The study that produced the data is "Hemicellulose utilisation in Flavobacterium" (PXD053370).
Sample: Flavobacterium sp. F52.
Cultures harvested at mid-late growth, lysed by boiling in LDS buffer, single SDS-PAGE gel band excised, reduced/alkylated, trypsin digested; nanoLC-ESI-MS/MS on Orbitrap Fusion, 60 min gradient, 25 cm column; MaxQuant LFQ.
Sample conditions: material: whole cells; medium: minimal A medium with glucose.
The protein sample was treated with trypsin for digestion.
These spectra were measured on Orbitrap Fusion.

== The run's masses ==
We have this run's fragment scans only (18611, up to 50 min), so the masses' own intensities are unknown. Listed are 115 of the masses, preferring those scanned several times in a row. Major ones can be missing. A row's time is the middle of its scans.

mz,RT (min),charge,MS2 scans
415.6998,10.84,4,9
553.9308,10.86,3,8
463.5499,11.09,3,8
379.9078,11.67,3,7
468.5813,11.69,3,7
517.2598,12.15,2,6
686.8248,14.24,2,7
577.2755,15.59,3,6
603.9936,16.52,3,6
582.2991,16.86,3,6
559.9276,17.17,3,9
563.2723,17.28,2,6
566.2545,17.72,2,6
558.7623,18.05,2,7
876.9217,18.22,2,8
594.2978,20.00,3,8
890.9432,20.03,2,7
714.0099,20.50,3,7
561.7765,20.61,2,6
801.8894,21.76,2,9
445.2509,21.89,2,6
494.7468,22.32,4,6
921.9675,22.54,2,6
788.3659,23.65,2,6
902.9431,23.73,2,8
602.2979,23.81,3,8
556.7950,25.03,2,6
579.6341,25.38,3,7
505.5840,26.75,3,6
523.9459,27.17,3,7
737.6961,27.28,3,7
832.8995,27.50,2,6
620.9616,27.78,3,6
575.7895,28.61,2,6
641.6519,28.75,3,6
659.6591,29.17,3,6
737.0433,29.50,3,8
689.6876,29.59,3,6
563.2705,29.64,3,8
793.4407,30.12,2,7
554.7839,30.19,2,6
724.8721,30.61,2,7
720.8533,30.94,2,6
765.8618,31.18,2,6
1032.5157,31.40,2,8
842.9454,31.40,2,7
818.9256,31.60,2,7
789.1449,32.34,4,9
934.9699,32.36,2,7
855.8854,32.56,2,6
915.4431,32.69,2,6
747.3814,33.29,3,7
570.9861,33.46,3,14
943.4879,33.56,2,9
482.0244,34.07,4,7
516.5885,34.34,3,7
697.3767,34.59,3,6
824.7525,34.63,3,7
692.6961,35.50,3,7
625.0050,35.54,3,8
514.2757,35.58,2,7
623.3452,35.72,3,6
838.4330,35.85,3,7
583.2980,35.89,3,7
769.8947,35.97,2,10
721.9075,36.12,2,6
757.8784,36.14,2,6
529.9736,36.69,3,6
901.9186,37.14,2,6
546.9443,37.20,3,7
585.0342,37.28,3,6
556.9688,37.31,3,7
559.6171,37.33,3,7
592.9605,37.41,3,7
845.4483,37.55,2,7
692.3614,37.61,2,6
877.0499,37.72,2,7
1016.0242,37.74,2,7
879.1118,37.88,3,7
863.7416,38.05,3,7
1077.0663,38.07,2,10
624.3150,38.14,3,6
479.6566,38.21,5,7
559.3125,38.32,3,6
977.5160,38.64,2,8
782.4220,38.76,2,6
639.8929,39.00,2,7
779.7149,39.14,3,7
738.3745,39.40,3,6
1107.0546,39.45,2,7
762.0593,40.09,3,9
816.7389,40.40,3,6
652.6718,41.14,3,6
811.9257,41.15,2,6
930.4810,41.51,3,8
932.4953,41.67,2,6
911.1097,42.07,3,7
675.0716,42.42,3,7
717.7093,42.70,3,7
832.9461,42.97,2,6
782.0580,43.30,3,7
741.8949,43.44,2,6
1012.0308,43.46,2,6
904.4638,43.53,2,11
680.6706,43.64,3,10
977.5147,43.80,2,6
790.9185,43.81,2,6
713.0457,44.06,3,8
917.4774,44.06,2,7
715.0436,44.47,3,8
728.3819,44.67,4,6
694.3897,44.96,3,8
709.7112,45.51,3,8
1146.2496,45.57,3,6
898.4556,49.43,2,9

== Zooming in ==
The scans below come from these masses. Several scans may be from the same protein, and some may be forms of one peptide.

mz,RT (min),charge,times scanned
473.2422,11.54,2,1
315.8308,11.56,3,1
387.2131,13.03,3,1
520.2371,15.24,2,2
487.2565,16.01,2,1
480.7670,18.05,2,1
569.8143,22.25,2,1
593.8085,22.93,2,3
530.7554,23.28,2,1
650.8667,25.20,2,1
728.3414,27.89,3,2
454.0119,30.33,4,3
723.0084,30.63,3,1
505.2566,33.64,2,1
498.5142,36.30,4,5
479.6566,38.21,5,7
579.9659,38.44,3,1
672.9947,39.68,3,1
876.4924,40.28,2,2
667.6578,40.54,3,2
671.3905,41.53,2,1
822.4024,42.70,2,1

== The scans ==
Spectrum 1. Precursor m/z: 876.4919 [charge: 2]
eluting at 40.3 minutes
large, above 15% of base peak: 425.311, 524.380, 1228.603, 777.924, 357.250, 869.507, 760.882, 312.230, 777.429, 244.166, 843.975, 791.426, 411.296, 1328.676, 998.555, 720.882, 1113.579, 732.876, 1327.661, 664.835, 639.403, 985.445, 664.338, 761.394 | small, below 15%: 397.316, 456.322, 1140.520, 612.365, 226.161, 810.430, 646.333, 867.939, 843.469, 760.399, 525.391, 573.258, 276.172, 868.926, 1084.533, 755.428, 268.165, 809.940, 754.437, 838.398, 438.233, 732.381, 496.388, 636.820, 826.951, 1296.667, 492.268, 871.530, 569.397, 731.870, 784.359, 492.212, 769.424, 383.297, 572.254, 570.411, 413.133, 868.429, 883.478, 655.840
Marked peaks: y2 +PK at 244.166, y3 +L at 357.250, y4 +V at 456.322, y5 +I at 569.397, y8 +GNE at 869.507, y9 +E at 998.555, y10 +D at 1113.579, y11 +D at 1228.603, y12 +V at 1327.661, y12^2+ at 664.338, y13^2+ +L at 720.882, y14^2+ +I at 777.429, y15^2+ +V at 826.951, b3 +VVI at 312.230, b4 +L at 425.311, b5 +V at 524.380, b6 +D at 639.403, b7 +D at 754.437, b8 +E at 883.478, b12 at 1296.667, y12-17^2+ at 655.840, a4 at 397.316, a5 at 496.388, y12^2+ iso1 at 664.835, y14^2+ iso1 at 777.924
Hits: {"VVILVDDEGNEIVLPK": "99%"}
Protein: Transcription termination/antitermination protein NusA (nusA, A0AAC9GH58, Flavobacterium anhuiense)

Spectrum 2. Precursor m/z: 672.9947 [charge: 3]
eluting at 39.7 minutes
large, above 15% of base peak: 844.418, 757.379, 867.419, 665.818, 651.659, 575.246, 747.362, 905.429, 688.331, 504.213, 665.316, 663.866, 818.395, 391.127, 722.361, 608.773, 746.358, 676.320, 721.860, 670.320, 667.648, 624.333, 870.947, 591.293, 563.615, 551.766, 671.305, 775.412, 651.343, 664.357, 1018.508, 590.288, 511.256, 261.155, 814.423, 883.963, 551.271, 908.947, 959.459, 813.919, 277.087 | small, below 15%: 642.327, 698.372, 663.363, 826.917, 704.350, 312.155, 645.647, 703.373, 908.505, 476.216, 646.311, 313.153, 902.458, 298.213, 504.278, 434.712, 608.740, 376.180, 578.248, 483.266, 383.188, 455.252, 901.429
Marked peaks: y2 +NK at 261.155, y3 +D at 376.180, y4 +K at 504.278, y5 +F at 651.343, y7 +SE at 867.419, y9^2+ +SF at 551.271, y10^2+ +D at 608.773, y11^2+ +I at 665.316, y12^2+ +L at 721.860, y13^2+ +A at 757.379, y14^2+ +L at 813.919, y15^2+ +N at 870.947, b2 +M(ox)E at 277.087, b3 +N at 391.127, b4 +L at 504.213, b5 +A at 575.246, b6 +L at 688.331, b6-64 at 624.333, b6-18 at 670.320, b6-17 at 671.305, a4 at 476.216, precursor-64^3+ at 651.659, LAL internal at 298.213, y11^2+ iso1 at 665.818, y12^2+ iso1 at 722.361, y14^2+ iso1 at 814.423
Hits: {"M(ox)ENLALIDSFSEFKDNK": "90%"}
Protein: Transcription termination/antitermination protein NusA (nusA, A0AAC9GH58, Flavobacterium anhuiense)

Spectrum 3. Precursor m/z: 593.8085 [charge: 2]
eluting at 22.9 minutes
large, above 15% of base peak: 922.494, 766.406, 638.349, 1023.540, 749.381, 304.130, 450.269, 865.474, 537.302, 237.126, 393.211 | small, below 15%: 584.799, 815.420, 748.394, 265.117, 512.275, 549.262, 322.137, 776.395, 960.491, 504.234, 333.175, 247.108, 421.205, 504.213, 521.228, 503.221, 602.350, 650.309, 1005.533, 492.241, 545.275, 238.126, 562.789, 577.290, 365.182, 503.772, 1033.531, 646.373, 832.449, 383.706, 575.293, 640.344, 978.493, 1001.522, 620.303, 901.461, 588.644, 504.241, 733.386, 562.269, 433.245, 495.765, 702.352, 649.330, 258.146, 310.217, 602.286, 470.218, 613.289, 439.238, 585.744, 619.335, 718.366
Marked peaks: y4 at 450.269, y5 +S at 537.302, y6 +T at 638.349, y7 +Q at 766.406, y7^2+ at 383.706, y8 +V at 865.474, y8^2+ at 433.245, y9 +G at 922.494, y10 +T at 1023.540, y10^2+ at 512.275, b2 +YT at 265.117, b3 +G at 322.137, b4 +V at 421.205, b5 +Q at 549.262, b6 +T at 650.309, y7-18 at 748.394, y7-17 at 749.381, y10-18 at 1005.533, b2-18 at 247.108, b3-18 at 304.130, a2 at 237.126, a4 at 393.211, precursor-18^2+ at 584.799
Hits: {"YTGVQTSGFVK": "99%"}
Protein: Uncharacterized protein (SAMN02927916_2682, A0ABY0LTB6, Flavobacterium anhuiense)

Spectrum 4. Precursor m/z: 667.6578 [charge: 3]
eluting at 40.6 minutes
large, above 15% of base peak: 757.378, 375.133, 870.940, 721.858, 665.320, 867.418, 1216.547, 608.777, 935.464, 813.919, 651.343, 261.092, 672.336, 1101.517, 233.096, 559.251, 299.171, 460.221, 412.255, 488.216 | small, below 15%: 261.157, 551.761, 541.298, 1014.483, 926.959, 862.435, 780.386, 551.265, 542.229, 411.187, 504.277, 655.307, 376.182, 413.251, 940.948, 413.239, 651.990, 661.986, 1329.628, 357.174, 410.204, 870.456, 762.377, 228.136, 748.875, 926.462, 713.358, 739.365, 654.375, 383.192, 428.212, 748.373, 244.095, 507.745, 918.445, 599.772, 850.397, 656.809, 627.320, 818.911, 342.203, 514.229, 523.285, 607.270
Compared with scan 2, this peptide measures about 16.01 Da lighter. Recurring here: that scan's y7, y9^2+, y10^2+, y11^2+, y12^2+, y13^2+, y14^2+ and y15^2+. Shifted by that mass: that scan's b6 to 672.336.
Marked peaks: y2 +NK at 261.157, y3 +D at 376.182, y4 +K at 504.277, y5 +F at 651.343, y6 +E at 780.386, y7 +S at 867.418, y8 +F at 1014.483, y8^2+ at 507.745, y9 +S at 1101.517, y9^2+ at 551.265, y10 +D at 1216.547, y10^2+ at 608.777, y11 +I at 1329.628, y11^2+ at 665.320, y12^2+ +L at 721.858, y13^2+ +A at 757.378, y14^2+ +L at 813.919, y15^2+ +N at 870.940, y16^2+ +E at 935.464, b2 +ME at 261.092, b3 +N at 375.133, b4 +L at 488.216, b5 +A at 559.251, b6 +L at 672.336, y6-18 at 762.377, y7-17 at 850.397, y10-18^2+ at 599.772, y11-17^2+ at 656.809, y13-18^2+ at 748.373, y15-17^2+ at 862.435, y16-18^2+ at 926.462, y16-17^2+ at 926.959, b5-17 at 542.229, b6-17 at 655.307, a2 at 233.096, a4 at 460.221, precursor-17^3+ at 661.986, NLA internal at 299.171, LID internal at 342.203, ENL internal at 357.174, NLAL internal at 412.255, ALID internal at 413.239, ENLA internal at 428.212, y9^2+ iso1 at 551.761, y13-18^2+ iso1 at 748.875
Hits: {"MENLALIDSFSEFKDNK": "99%"}
Protein: Transcription termination/antitermination protein NusA (nusA, A0AAC9GH58, Flavobacterium anhuiense)

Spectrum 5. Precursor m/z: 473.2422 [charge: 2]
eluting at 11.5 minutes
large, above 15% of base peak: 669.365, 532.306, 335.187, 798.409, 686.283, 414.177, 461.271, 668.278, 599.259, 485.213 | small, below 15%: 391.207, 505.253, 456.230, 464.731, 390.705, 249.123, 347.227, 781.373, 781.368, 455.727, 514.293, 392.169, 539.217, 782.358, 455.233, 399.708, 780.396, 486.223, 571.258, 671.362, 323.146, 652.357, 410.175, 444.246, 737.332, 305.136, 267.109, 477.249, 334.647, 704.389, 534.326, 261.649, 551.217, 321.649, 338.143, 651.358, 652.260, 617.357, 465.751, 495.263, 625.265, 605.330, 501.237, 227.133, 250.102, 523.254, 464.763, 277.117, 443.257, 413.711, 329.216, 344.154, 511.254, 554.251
Marked peaks: y3 +SLK at 347.227, y4 +N at 461.271, y5 +A at 532.306, y6 +H at 669.365, y6^2+ at 335.187, y7 +E at 798.409, y7^2+ at 399.708, b2 +FE at 277.117, b3 +H at 414.177, b4 +A at 485.213, b5 +N at 599.259, b6 +S at 686.283, y3-18 at 329.216, y4-18 at 443.257, y4-17 at 444.246, y5-18 at 514.293, y6-18 at 651.358, y7-18 at 780.396, y7-18^2+ at 390.705, b6-18 at 668.278, b7-18 at 781.368, a2 at 249.123, a5 at 571.258, precursor-17^2+ at 464.731, EH internal at 267.109, HAN internal at 323.146, EHA internal at 338.143, HANS internal at 410.175
Hits: {"FEHANSLK": "99%"}
Protein: Uncharacterized protein (SAMN02927916_2682, A0ABY0LTB6, Flavobacterium anhuiense)

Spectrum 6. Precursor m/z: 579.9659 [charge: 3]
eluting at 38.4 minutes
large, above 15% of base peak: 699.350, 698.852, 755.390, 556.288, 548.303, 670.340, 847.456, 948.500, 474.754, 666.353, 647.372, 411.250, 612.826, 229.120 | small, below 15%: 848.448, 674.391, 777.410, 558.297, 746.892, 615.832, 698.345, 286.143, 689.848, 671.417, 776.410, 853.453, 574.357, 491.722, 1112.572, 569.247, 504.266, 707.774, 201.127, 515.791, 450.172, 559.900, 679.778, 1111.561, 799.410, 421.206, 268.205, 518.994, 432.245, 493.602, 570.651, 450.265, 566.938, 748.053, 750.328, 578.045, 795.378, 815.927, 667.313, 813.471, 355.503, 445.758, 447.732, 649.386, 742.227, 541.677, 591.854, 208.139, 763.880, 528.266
Marked peaks: y3 +HVR at 411.250, y4 +H at 548.303, y5 +V at 647.372, y6 +E at 776.410, y7 +A at 847.456, y8 +T at 948.500, y8^2+ at 474.754, y9 +Y at 1111.561, y9^2+ at 556.288, y10^2+ +I at 612.826, y11^2+ +D at 670.340, y12^2+ +G at 698.852, y13^2+ +I at 755.390, b2 +DI at 229.120, y12-18^2+ at 689.848, a2 at 201.127, y12^2+ iso1 at 699.350, y9 iso1 at 1112.572
Hits: {"DIIGDIYTAEVHHVR": "85%", "DLIGDIYTAEVHHVR": "15%"}
Protein: Transcription termination/antitermination protein NusA (nusA, A0AAC9GH58, Flavobacterium anhuiense)

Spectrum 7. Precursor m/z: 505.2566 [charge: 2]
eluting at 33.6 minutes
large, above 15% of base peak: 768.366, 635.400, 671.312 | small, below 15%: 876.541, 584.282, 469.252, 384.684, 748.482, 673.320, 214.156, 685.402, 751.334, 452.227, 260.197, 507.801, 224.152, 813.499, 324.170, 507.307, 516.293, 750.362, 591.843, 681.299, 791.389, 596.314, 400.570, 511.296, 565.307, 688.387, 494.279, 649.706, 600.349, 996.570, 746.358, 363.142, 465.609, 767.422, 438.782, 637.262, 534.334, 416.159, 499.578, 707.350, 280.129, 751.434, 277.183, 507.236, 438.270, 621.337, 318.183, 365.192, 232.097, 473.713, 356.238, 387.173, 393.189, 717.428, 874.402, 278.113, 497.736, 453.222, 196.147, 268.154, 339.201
Marked peaks: y3 +FFR at 469.252, y4 +D at 584.282, y5 +S at 671.312, y6 +P at 768.366, y6^2+ at 384.684, b3 +QIP at 339.201, y3-17 at 452.227, y6-18 at 750.362, y6-17 at 751.334, a2 at 214.156
Hits: {"QIPSDFFR": "98%"}
Protein: Transcription termination/antitermination protein NusA (nusA, A0AAC9GH58, Flavobacterium anhuiense)

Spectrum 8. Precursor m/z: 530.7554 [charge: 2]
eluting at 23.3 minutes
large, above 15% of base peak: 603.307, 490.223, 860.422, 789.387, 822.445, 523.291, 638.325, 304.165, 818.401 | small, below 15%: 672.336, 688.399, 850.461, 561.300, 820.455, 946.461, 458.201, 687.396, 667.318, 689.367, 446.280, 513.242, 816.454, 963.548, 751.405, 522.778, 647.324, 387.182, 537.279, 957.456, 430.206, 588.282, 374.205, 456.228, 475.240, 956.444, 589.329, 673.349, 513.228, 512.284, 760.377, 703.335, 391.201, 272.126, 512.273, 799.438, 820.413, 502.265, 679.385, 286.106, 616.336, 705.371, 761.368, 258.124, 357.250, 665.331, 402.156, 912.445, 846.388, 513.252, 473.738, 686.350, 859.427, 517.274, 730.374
Marked peaks: y2 +ER at 304.165, y4 +AD at 490.223, y5 +I at 603.307, y6 +W at 789.387, y7 +A at 860.422, b3 +AEA at 272.126, b4 +W at 458.201, y3-17 at 402.156, a4 at 430.206
Hits: {"AEAWIADER": "99%"}
Protein: Uncharacterized protein (SAMN02927916_2682, A0ABY0LTB6, Flavobacterium anhuiense)

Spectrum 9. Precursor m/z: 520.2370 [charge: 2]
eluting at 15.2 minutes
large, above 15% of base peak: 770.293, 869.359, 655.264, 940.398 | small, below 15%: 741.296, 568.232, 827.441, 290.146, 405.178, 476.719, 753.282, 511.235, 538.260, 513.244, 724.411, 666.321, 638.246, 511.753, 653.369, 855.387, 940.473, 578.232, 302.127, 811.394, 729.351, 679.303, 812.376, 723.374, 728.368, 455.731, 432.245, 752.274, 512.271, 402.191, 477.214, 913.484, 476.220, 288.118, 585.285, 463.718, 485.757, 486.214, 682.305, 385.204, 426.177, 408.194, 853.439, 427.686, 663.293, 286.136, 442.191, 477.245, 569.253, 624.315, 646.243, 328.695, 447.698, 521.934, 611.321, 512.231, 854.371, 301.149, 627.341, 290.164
Marked peaks: y2 +DR at 290.146, y4 +YD at 568.232, y5 +S at 655.264, y6 +D at 770.293, y7 +V at 869.359, y8 +A at 940.398, b4 at 385.204, y5-17 at 638.246, y6-18 at 752.274, y7-18^2+ at 426.177, precursor-18^2+ at 511.235
Hits: {"VAVDSYDDR": "99%"}
Protein: Transcription termination/antitermination protein NusA (nusA, A0AAC9GH58, Flavobacterium anhuiense)

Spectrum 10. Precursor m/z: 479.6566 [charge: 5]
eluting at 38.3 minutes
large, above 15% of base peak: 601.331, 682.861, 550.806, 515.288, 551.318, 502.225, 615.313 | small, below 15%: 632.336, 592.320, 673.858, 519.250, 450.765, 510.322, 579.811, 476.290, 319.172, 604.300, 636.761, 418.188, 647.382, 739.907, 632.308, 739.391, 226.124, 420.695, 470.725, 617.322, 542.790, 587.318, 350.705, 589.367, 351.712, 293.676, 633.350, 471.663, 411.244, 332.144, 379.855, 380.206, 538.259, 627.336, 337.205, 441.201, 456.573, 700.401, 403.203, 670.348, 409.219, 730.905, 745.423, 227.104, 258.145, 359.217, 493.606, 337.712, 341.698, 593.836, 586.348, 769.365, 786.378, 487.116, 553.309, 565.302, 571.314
Marked peaks: y7^2+ at 450.765, y8^2+ +E at 515.288, y9^2+ +A at 550.806, y10^2+ +T at 601.331, y11^2+ +Y at 682.861, b4 at 519.250, b5 +I at 632.336, b6 +I at 745.423, y3-17 at 411.244, y10-18^2+ at 592.320, y11-18^2+ at 673.858, b4-17 at 502.225, b5-17 at 615.313
Hits: {"QFKDIIGDIYTAEVHHVRPR": "90%"}
Protein: Transcription termination/antitermination protein NusA (nusA, A0AAC9GH58, Flavobacterium anhuiense)

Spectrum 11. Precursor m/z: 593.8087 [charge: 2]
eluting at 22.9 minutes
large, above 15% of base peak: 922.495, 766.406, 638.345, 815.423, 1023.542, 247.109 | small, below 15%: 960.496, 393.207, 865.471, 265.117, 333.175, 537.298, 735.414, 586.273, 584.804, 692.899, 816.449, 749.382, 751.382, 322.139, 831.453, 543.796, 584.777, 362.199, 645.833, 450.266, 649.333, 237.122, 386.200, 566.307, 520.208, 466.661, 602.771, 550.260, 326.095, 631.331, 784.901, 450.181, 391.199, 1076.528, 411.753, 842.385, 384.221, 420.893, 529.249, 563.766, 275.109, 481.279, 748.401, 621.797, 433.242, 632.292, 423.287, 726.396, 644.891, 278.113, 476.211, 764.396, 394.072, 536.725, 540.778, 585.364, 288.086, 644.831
Same precursor as scan 3 and at about the same time. The peaks in common include that scan's y4, y5, y6, y7, y8, y8^2+, y9 and y10.
Marked peaks: y4 at 450.266, y5 +S at 537.298, y6 +T at 638.345, y7 +Q at 766.406, y8 +V at 865.471, y8^2+ at 433.242, y9 +G at 922.495, y10 +T at 1023.542, b2 +YT at 265.117, b3 +G at 322.139, y7-18 at 748.401, y7-17 at 749.382, b2-18 at 247.109, b6-18 at 632.292, a2 at 237.122, precursor-18^2+ at 584.804, TGVQ internal at 386.200
Hits: {"YTGVQTSGFVK": "99%"}
Protein: Uncharacterized protein (SAMN02927916_2682, A0ABY0LTB6, Flavobacterium anhuiense)

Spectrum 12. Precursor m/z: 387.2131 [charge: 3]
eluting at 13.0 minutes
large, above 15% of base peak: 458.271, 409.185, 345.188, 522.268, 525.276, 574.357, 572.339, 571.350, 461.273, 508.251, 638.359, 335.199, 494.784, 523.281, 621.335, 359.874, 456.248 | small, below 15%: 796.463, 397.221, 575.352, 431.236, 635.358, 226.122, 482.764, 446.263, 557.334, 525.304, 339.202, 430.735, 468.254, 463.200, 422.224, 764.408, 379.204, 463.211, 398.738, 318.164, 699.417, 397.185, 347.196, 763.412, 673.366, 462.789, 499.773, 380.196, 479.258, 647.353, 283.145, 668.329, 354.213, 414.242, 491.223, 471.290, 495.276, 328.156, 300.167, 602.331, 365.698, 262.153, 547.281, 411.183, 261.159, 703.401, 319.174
Marked peaks: y2 +SR at 262.153, y3 +M(ox) at 409.185, y4 +I at 522.268, y5 +I at 635.358, y6 +Q at 763.412, y7^2+ +P at 430.735, y8^2+ +K at 494.784, b3 +GNK at 300.167, b4 +P at 397.221, b5 +Q at 525.276, b6 +I at 638.359, y3-64 at 345.188, y4-64 at 458.271, y6-64 at 699.417, y7-64 at 796.463, y7-64^2+ at 398.738, y7-17^2+ at 422.224, b3-17 at 283.145, b4-18 at 379.204, b4-17 at 380.196, b5-17 at 508.251, b6-17 at 621.335, PQI internal at 339.202, KPQ internal at 354.213, NKPQ internal at 468.254
Hits: {"GNKPQIIM(ox)SR": "99%"}
Protein: Transcription termination/antitermination protein NusA (nusA, A0AAC9GH58, Flavobacterium anhuiense)

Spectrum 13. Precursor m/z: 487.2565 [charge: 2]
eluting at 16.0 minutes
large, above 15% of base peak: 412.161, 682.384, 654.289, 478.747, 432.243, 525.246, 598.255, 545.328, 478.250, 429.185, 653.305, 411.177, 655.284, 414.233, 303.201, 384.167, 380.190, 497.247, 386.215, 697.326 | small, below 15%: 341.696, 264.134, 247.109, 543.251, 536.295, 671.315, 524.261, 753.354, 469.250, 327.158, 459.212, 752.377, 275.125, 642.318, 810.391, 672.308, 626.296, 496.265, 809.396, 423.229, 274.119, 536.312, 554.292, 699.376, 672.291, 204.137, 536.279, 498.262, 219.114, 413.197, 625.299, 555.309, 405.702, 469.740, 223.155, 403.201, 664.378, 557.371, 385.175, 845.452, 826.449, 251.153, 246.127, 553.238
Marked peaks: y2 +GK at 204.137, y3 +V at 303.201, y4 +E at 432.243, y5 +I at 545.328, y6 +H at 682.384, y6^2+ at 341.696, y7 +Y at 845.452, y7^2+ at 423.229, b3 +QYH at 429.185, b5 +IE at 671.315, y4-18 at 414.233, y6-18 at 664.378, b2-18 at 274.119, b3-18 at 411.177, b3-17 at 412.161, b4-18 at 524.261, b4-17 at 525.246, b5-18 at 653.305, b5-17 at 654.289, b5-18^2+ at 327.158, b6-18 at 752.377, b6-17 at 753.354, b7-18 at 809.396, a2 at 264.134, precursor-18^2+ at 478.250, precursor-17^2+ at 478.747, HIE internal at 380.190, YHIE internal at 543.251
Hits: {"QYHIEVGK": "99%"}

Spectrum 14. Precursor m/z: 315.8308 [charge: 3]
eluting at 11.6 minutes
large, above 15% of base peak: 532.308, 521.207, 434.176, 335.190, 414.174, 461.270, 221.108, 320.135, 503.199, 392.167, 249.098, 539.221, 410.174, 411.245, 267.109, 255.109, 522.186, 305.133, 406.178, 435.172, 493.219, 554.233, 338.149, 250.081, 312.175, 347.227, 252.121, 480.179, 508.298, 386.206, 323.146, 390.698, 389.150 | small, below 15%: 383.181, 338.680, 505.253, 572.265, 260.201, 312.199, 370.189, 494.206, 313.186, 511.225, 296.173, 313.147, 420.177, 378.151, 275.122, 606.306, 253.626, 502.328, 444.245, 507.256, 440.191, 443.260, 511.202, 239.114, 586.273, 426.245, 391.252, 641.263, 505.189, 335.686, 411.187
Same neutral mass as scan 5, at another charge and at about the same time. The peaks in common include that scan's b3, y3, y4, y5 and y6^2+.
Marked peaks: y2 +LK at 260.201, y3 +S at 347.227, y4 +N at 461.270, y5 +A at 532.308, y6^2+ +H at 335.190, b3 +FEH at 414.174, y4-18 at 443.260, y4-17 at 444.245, y7-18^2+ at 390.698, HAN internal at 323.146, HANS internal at 410.174
Hits: {"FEHANSLK": "99%"}
Protein: Uncharacterized protein (SAMN02927916_2682, A0ABY0LTB6, Flavobacterium anhuiense)

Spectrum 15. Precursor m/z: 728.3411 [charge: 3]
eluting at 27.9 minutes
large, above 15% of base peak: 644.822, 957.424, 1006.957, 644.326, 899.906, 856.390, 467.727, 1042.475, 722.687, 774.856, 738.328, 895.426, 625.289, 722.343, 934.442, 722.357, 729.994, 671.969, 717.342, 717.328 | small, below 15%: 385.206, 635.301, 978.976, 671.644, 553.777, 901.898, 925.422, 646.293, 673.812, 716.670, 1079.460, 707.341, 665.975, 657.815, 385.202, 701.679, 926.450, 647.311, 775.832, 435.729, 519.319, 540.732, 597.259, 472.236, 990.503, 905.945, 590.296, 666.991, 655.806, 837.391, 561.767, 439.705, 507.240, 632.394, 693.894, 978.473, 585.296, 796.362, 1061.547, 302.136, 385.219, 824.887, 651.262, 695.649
Marked peaks: y7 at 738.328, y8 +V at 837.391, y9 +P at 934.442, y9^2+ at 467.727, y13^2+ at 717.342, y14^2+ +D at 774.856, y15^2+ +Y at 856.390, y16^2+ +S at 899.906, y17^2+ +D at 957.424, y18^2+ +V at 1006.957, y19^2+ +A at 1042.475, b4 at 385.206, b5 +S at 472.236, b6 +Y at 635.301, b11^2+ at 625.289, b12^2+ +P at 673.812, y9-64^2+ at 435.729, y17-64^2+ at 925.422, precursor-18^3+ at 722.343, VDS internal at 302.136, DRI internal at 385.219
Hits: {"VAVDSYDDRIDPVGAC(cam)VGM(ox)K": "99%"}
Protein: Transcription termination/antitermination protein NusA (nusA, A0AAC9GH58, Flavobacterium anhuiense)

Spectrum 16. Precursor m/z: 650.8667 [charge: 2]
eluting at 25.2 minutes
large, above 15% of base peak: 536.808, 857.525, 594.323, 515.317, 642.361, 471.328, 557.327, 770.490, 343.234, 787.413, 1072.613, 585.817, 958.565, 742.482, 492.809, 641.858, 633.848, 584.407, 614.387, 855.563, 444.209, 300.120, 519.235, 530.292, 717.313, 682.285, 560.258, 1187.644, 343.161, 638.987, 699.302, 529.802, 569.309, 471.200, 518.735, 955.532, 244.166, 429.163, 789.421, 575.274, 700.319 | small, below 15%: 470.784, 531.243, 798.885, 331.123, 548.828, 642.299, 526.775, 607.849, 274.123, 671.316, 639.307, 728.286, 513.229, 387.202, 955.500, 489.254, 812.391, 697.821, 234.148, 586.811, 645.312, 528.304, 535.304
Marked peaks: y3 +PVK at 343.234, y4 +K at 471.328, y5 +I at 584.407, y6 +W at 770.490, y7 +S at 857.525, y8 +T at 958.565, y9 +N at 1072.613, y9^2+ at 536.808, y10 +D at 1187.644, y10^2+ at 594.323, b3 +IDN at 343.161, b4 +T at 444.209, b5 +S at 531.243, b6 +W at 717.313, y8-18^2+ at 470.784, y9-17^2+ at 528.304, y10-17^2+ at 585.817, b5-18 at 513.229, b6-18 at 699.302, b7-18 at 812.391, precursor-18^2+ at 641.858, precursor-17^2+ at 642.361, DNT internal at 331.123, SWI internal at 387.202
Hits: {"IDNTSWIKPVK": "99%"}

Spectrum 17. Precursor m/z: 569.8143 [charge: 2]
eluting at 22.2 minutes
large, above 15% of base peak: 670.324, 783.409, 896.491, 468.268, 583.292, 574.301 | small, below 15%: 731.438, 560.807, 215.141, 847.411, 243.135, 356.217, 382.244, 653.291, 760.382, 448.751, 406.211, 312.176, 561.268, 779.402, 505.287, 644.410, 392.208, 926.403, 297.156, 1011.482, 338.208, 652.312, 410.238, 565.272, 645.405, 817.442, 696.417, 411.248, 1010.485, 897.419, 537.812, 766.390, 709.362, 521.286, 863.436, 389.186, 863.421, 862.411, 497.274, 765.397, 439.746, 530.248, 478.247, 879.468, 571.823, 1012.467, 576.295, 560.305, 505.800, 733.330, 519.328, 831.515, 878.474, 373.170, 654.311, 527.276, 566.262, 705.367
Marked peaks: y2 +HR at 312.176, y3 +V at 411.248, y4 +G at 468.268, y5 +D at 583.292, y6 +S at 670.324, y7 +L at 783.409, y7^2+ at 392.208, y8 +L at 896.491, y8^2+ at 448.751, y9^2+ +I at 505.287, b2 +EI at 243.135, b3 +L at 356.217, y5-17 at 566.262, y6-18 at 652.312, y6-17 at 653.291, y7-18 at 765.397, y7-17 at 766.390, y8-18 at 878.474, y8-17 at 879.468, y8-18^2+ at 439.746, b3-18 at 338.208, a2 at 215.141, precursor-18^2+ at 560.807, LSDG internal at 373.170
Hits: {"EILLSDGVHR": "99%"}
Protein: Probable nicotinate-nucleotide pyrophosphorylase [carboxylating] (NU08_4442, A0A444VSC5, Flavobacterium anhuiense)
Likely interfering peptide: KYSWPAQMK [z=2] - y3 at 406.211, b4 at 565.272, y5 at 574.301, y6 at 760.382, y7 at 847.411

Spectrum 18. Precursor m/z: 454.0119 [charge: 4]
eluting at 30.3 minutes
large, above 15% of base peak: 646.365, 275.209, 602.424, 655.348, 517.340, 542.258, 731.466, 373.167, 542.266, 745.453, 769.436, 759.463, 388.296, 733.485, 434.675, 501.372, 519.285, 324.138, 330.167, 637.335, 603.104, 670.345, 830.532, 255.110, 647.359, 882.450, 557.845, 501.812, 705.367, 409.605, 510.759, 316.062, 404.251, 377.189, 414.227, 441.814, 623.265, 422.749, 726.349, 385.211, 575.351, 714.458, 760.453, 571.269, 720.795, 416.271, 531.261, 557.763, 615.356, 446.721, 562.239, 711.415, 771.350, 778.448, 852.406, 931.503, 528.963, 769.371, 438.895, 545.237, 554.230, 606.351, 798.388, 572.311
Marked peaks: y2 +KK at 275.209, y3 +I at 388.296, y4 +I at 501.372, y5 +T at 602.424, y6 +E at 731.466, y7 +V at 830.532, y9^2+ +AT at 501.812, b8 at 882.450, y11-17^2+ at 606.351
Hits: {"IVKEDPEATVETIIKK": "99%"}

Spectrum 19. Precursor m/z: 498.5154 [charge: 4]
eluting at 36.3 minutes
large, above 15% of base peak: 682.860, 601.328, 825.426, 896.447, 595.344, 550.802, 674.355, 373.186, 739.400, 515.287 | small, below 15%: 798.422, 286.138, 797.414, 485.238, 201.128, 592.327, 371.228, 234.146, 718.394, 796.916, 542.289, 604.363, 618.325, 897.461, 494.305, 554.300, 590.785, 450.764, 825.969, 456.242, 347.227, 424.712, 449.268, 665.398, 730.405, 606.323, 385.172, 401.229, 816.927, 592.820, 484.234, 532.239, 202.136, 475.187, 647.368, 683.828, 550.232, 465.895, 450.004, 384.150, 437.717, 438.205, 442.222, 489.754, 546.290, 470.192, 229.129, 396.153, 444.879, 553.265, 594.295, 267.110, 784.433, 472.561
Compared with scan 6, this peptide measures about 253.16 Da heavier. Moved by the same mass, divided by the ion's charge: that scan's y8^2+ to 601.328 (y10^2+ here), y9^2+ to 682.860 (y11^2+ here), y10^2+ to 739.400 (y12^2+ here), y11^2+ to 796.916 (y13^2+ here), y12^2+ to 825.426 (y14^2+ here).
Marked peaks: y6^2+ at 401.229, y7^2+ +V at 450.764, y8^2+ +E at 515.287, y9^2+ +A at 550.802, y10^2+ +T at 601.328, y11^2+ +Y at 682.860, y12^2+ +I at 739.400, y13^2+ +D at 796.916, y14^2+ +G at 825.426, y5-17 at 647.368, y6-17 at 784.433, y9-17^2+ at 542.289, y10-18^2+ at 592.327, y10-17^2+ at 592.820, y11-17^2+ at 674.355, IGD internal at 286.138, y13^2+ iso1 at 797.414
Hits: {"DIIGDIYTAEVHHVRPR": "99%"}
Protein: Transcription termination/antitermination protein NusA (nusA, A0AAC9GH58, Flavobacterium anhuiense)

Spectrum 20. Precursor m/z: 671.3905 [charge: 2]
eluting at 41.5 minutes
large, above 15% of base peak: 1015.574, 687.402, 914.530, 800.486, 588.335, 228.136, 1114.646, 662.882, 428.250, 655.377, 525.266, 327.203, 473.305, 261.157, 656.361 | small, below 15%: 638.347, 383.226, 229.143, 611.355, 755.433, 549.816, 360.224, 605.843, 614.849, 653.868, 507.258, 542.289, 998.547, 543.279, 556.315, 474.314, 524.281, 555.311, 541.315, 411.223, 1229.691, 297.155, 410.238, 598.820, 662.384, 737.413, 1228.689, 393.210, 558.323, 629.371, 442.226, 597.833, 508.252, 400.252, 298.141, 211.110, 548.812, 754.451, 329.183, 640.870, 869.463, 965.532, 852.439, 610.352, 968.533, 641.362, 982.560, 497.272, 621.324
Marked peaks: y2 +NK at 261.157, y3 +V at 360.224, y4 +L at 473.305, y5 +D at 588.335, y6 +V at 687.402, y7 +L at 800.486, y8 +N at 914.530, y9 +T at 1015.574, y10 +V at 1114.646, y11 +N at 1228.689, y11^2+ at 614.849, b2 +LN at 228.136, b3 +V at 327.203, b4 +T at 428.250, b5 +N at 542.289, b6 +L at 655.377, b7 +V at 754.451, b8 +D at 869.463, b9 +L at 982.560, y9-17 at 998.547, y11-18^2+ at 605.843, b2-17 at 211.110, b4-18 at 410.238, b4-17 at 411.223, b5-18 at 524.281, b5-17 at 525.266, b6-17 at 638.347, b7-17 at 737.413, b8-17 at 852.439, b9-17 at 965.532, precursor-18^2+ at 662.384, precursor-17^2+ at 662.882, TNL internal at 329.183, NLVD internal at 442.226, y11 iso1 at 1229.691
Hits: {"LNVTNLVDLVNK": "99%"}
Protein: Transcriptional regulator (BB050_00821, A0A1G5KC42, Flavobacterium anhuiense)

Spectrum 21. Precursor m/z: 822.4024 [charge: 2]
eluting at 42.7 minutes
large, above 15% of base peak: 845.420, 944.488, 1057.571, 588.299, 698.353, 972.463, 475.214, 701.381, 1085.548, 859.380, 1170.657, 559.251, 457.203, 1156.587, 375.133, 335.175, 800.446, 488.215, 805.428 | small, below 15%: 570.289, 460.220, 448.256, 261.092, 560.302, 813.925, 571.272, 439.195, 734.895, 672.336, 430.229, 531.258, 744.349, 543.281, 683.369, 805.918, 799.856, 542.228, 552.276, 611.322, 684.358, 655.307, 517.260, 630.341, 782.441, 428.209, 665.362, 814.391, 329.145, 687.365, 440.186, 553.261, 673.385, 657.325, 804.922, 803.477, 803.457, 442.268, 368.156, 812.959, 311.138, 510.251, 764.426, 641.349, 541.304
Against scan 4, this peptide measures about 357.16 Da lighter. Recurring here: scan 4's b2, b3, b4, b5 and b6. Moved by the same mass: scan 4's y7 to 510.251 (y4 here), y8 to 657.325 (y5 here), y9 to 744.349 (y6 here), y10 to 859.380 (y7 here), y11 to 972.463 (y8 here).
Marked peaks: y4 at 510.251, y5 +F at 657.325, y6 +S at 744.349, y7 +D at 859.380, y8 +I at 972.463, y9 +L at 1085.548, y9^2+ at 543.281, y10 +A at 1156.587, b2 +ME at 261.092, b3 +N at 375.133, b4 +L at 488.215, b5 +A at 559.251, b6 +L at 672.336, y10-17^2+ at 570.289, b5-17 at 542.228, b6-17 at 655.307, a4 at 460.220, a5 at 531.258, ENLA internal at 428.209
Hits: {"MENLALIDSFSEFK": "99%"}
Protein: Transcription termination/antitermination protein NusA (nusA, A0AAC9GH58, Flavobacterium anhuiense)

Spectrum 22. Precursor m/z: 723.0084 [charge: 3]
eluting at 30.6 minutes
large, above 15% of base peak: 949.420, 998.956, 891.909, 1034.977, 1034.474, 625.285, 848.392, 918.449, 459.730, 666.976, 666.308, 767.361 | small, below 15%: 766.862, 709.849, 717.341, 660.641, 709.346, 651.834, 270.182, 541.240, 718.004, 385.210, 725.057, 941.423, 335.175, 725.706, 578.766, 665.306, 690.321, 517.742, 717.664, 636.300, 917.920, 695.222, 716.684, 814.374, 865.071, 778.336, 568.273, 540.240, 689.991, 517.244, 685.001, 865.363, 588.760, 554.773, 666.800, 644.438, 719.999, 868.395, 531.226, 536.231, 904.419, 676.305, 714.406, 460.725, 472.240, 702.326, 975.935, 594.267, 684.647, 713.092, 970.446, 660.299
Relative to scan 15, this peptide measures about 16.00 Da lighter. Recurring here: that scan's b4, b5 and b11^2+. Moved by the same mass, divided by the ion's charge: scan 15's y9 to 918.449, y9^2+ to 459.730, y13^2+ to 709.346, y14^2+ to 766.862, y15^2+ to 848.392.
Marked peaks: y3 +GMK at 335.175, y5 +C(cam)V at 594.267, y6 +A at 665.306, y9 +PVG at 918.449, y9^2+ at 459.730, y10^2+ +D at 517.244, y12^2+ +RI at 651.834, y13^2+ +D at 709.346, y14^2+ +D at 766.862, y15^2+ +Y at 848.392, y16^2+ +S at 891.909, y17^2+ +D at 949.420, y18^2+ +V at 998.956, y18^3+ at 666.308, y19^2+ +A at 1034.474, b3 +VAV at 270.182, b4 +D at 385.210, b5 +S at 472.240, b8 +YDD at 865.363, b11^2+ +RID at 625.285, precursor-17^3+ at 717.341, y13^2+ iso1 at 709.849, y14^2+ iso1 at 767.361, y19^2+ iso1 at 1034.977
Hits: {"VAVDSYDDRIDPVGAC(cam)VGMK": "99%"}
Protein: Transcription termination/antitermination protein NusA (nusA, A0AAC9GH58, Flavobacterium anhuiense)

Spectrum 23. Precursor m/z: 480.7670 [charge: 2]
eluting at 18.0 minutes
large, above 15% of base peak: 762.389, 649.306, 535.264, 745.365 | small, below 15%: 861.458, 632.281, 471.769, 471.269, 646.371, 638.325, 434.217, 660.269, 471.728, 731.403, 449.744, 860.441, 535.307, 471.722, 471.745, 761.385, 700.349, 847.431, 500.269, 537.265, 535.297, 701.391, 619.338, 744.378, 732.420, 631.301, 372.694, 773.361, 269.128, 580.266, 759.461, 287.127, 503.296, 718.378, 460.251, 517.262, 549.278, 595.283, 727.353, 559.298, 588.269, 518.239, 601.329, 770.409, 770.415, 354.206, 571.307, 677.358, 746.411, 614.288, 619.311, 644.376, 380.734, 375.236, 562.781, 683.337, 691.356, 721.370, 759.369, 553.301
Marked peaks: y3 +MQR at 434.217, y4 +T at 535.264, y5 +N at 649.306, y6 +L at 762.389, y7 +V at 861.458, y4-17 at 518.239, y5-18 at 631.301, y5-17 at 632.281, y6-18 at 744.378, y6-17 at 745.365, y6-18^2+ at 372.694
Hits: {"VVLNTMQR": "99%"}
Protein: Probable nicotinate-nucleotide pyrophosphorylase [carboxylating] (NU08_4442, A0A444VSC5, Flavobacterium anhuiense)

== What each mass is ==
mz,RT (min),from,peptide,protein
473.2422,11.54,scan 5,FEHANSLK,Uncharacterized protein (A0ABY0LTB6)
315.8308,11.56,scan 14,FEHANSLK,Uncharacterized protein (A0ABY0LTB6)
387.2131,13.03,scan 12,GNKPQIIM(ox)SR,nusA
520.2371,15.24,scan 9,VAVDSYDDR,nusA
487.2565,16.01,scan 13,QYHIEVGK,-
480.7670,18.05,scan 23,VVLNTMQR,Probable nicotinate-nucleotide pyrophosphorylase [carboxylating] (A0A444VSC5)
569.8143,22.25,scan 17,EILLSDGVHR,Probable nicotinate-nucleotide pyrophosphorylase [carboxylating] (A0A444VSC5)
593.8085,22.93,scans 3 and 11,YTGVQTSGFVK,Uncharacterized protein (A0ABY0LTB6)
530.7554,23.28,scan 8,AEAWIADER,Uncharacterized protein (A0ABY0LTB6)
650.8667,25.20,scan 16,IDNTSWIKPVK,-
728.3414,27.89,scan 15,VAVDSYDDRIDPVGAC(cam)VGM(ox)K,nusA
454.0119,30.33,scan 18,IVKEDPEATVETIIKK,-
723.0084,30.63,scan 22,VAVDSYDDRIDPVGAC(cam)VGMK,nusA
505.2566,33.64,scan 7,QIPSDFFR,nusA
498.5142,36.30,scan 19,DIIGDIYTAEVHHVRPR,nusA
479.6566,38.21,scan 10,QFKDIIGDIYTAEVHHVRPR,nusA
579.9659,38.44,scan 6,DIIGDIYTAEVHHVR,nusA
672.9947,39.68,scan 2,M(ox)ENLALIDSFSEFKDNK,nusA
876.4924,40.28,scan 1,VVILVDDEGNEIVLPK,nusA
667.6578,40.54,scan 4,MENLALIDSFSEFKDNK,nusA
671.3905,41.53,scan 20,LNVTNLVDLVNK,Transcriptional regulator (A0A1G5KC42)
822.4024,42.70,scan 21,MENLALIDSFSEFK,nusA

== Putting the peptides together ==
- Scans 1, 2, 4, 6, 7, 9, 10, 12, 15, 19, 21 and 22: 10 peptides of Transcription termination/antitermination protein NusA (nusA, A0AAC9GH58, Flavobacterium anhuiense). These scans cover residues 1-17, 132-167, 170-177, 193-202 and 239-258 of its 417 residues.
- Scans 3, 5, 8, 11 and 14: 3 peptides of Uncharacterized protein (SAMN02927916_2682, A0ABY0LTB6, Flavobacterium anhuiense). These scans cover residues 64-72 and 109-127 of its 318 residues.
- Scans 17 and 23: 2 peptides of Probable nicotinate-nucleotide pyrophosphorylase [carboxylating] (NU08_4442, A0A444VSC5, Flavobacterium anhuiense). These scans cover residues 103-110 and 211-220 of its 285 residues.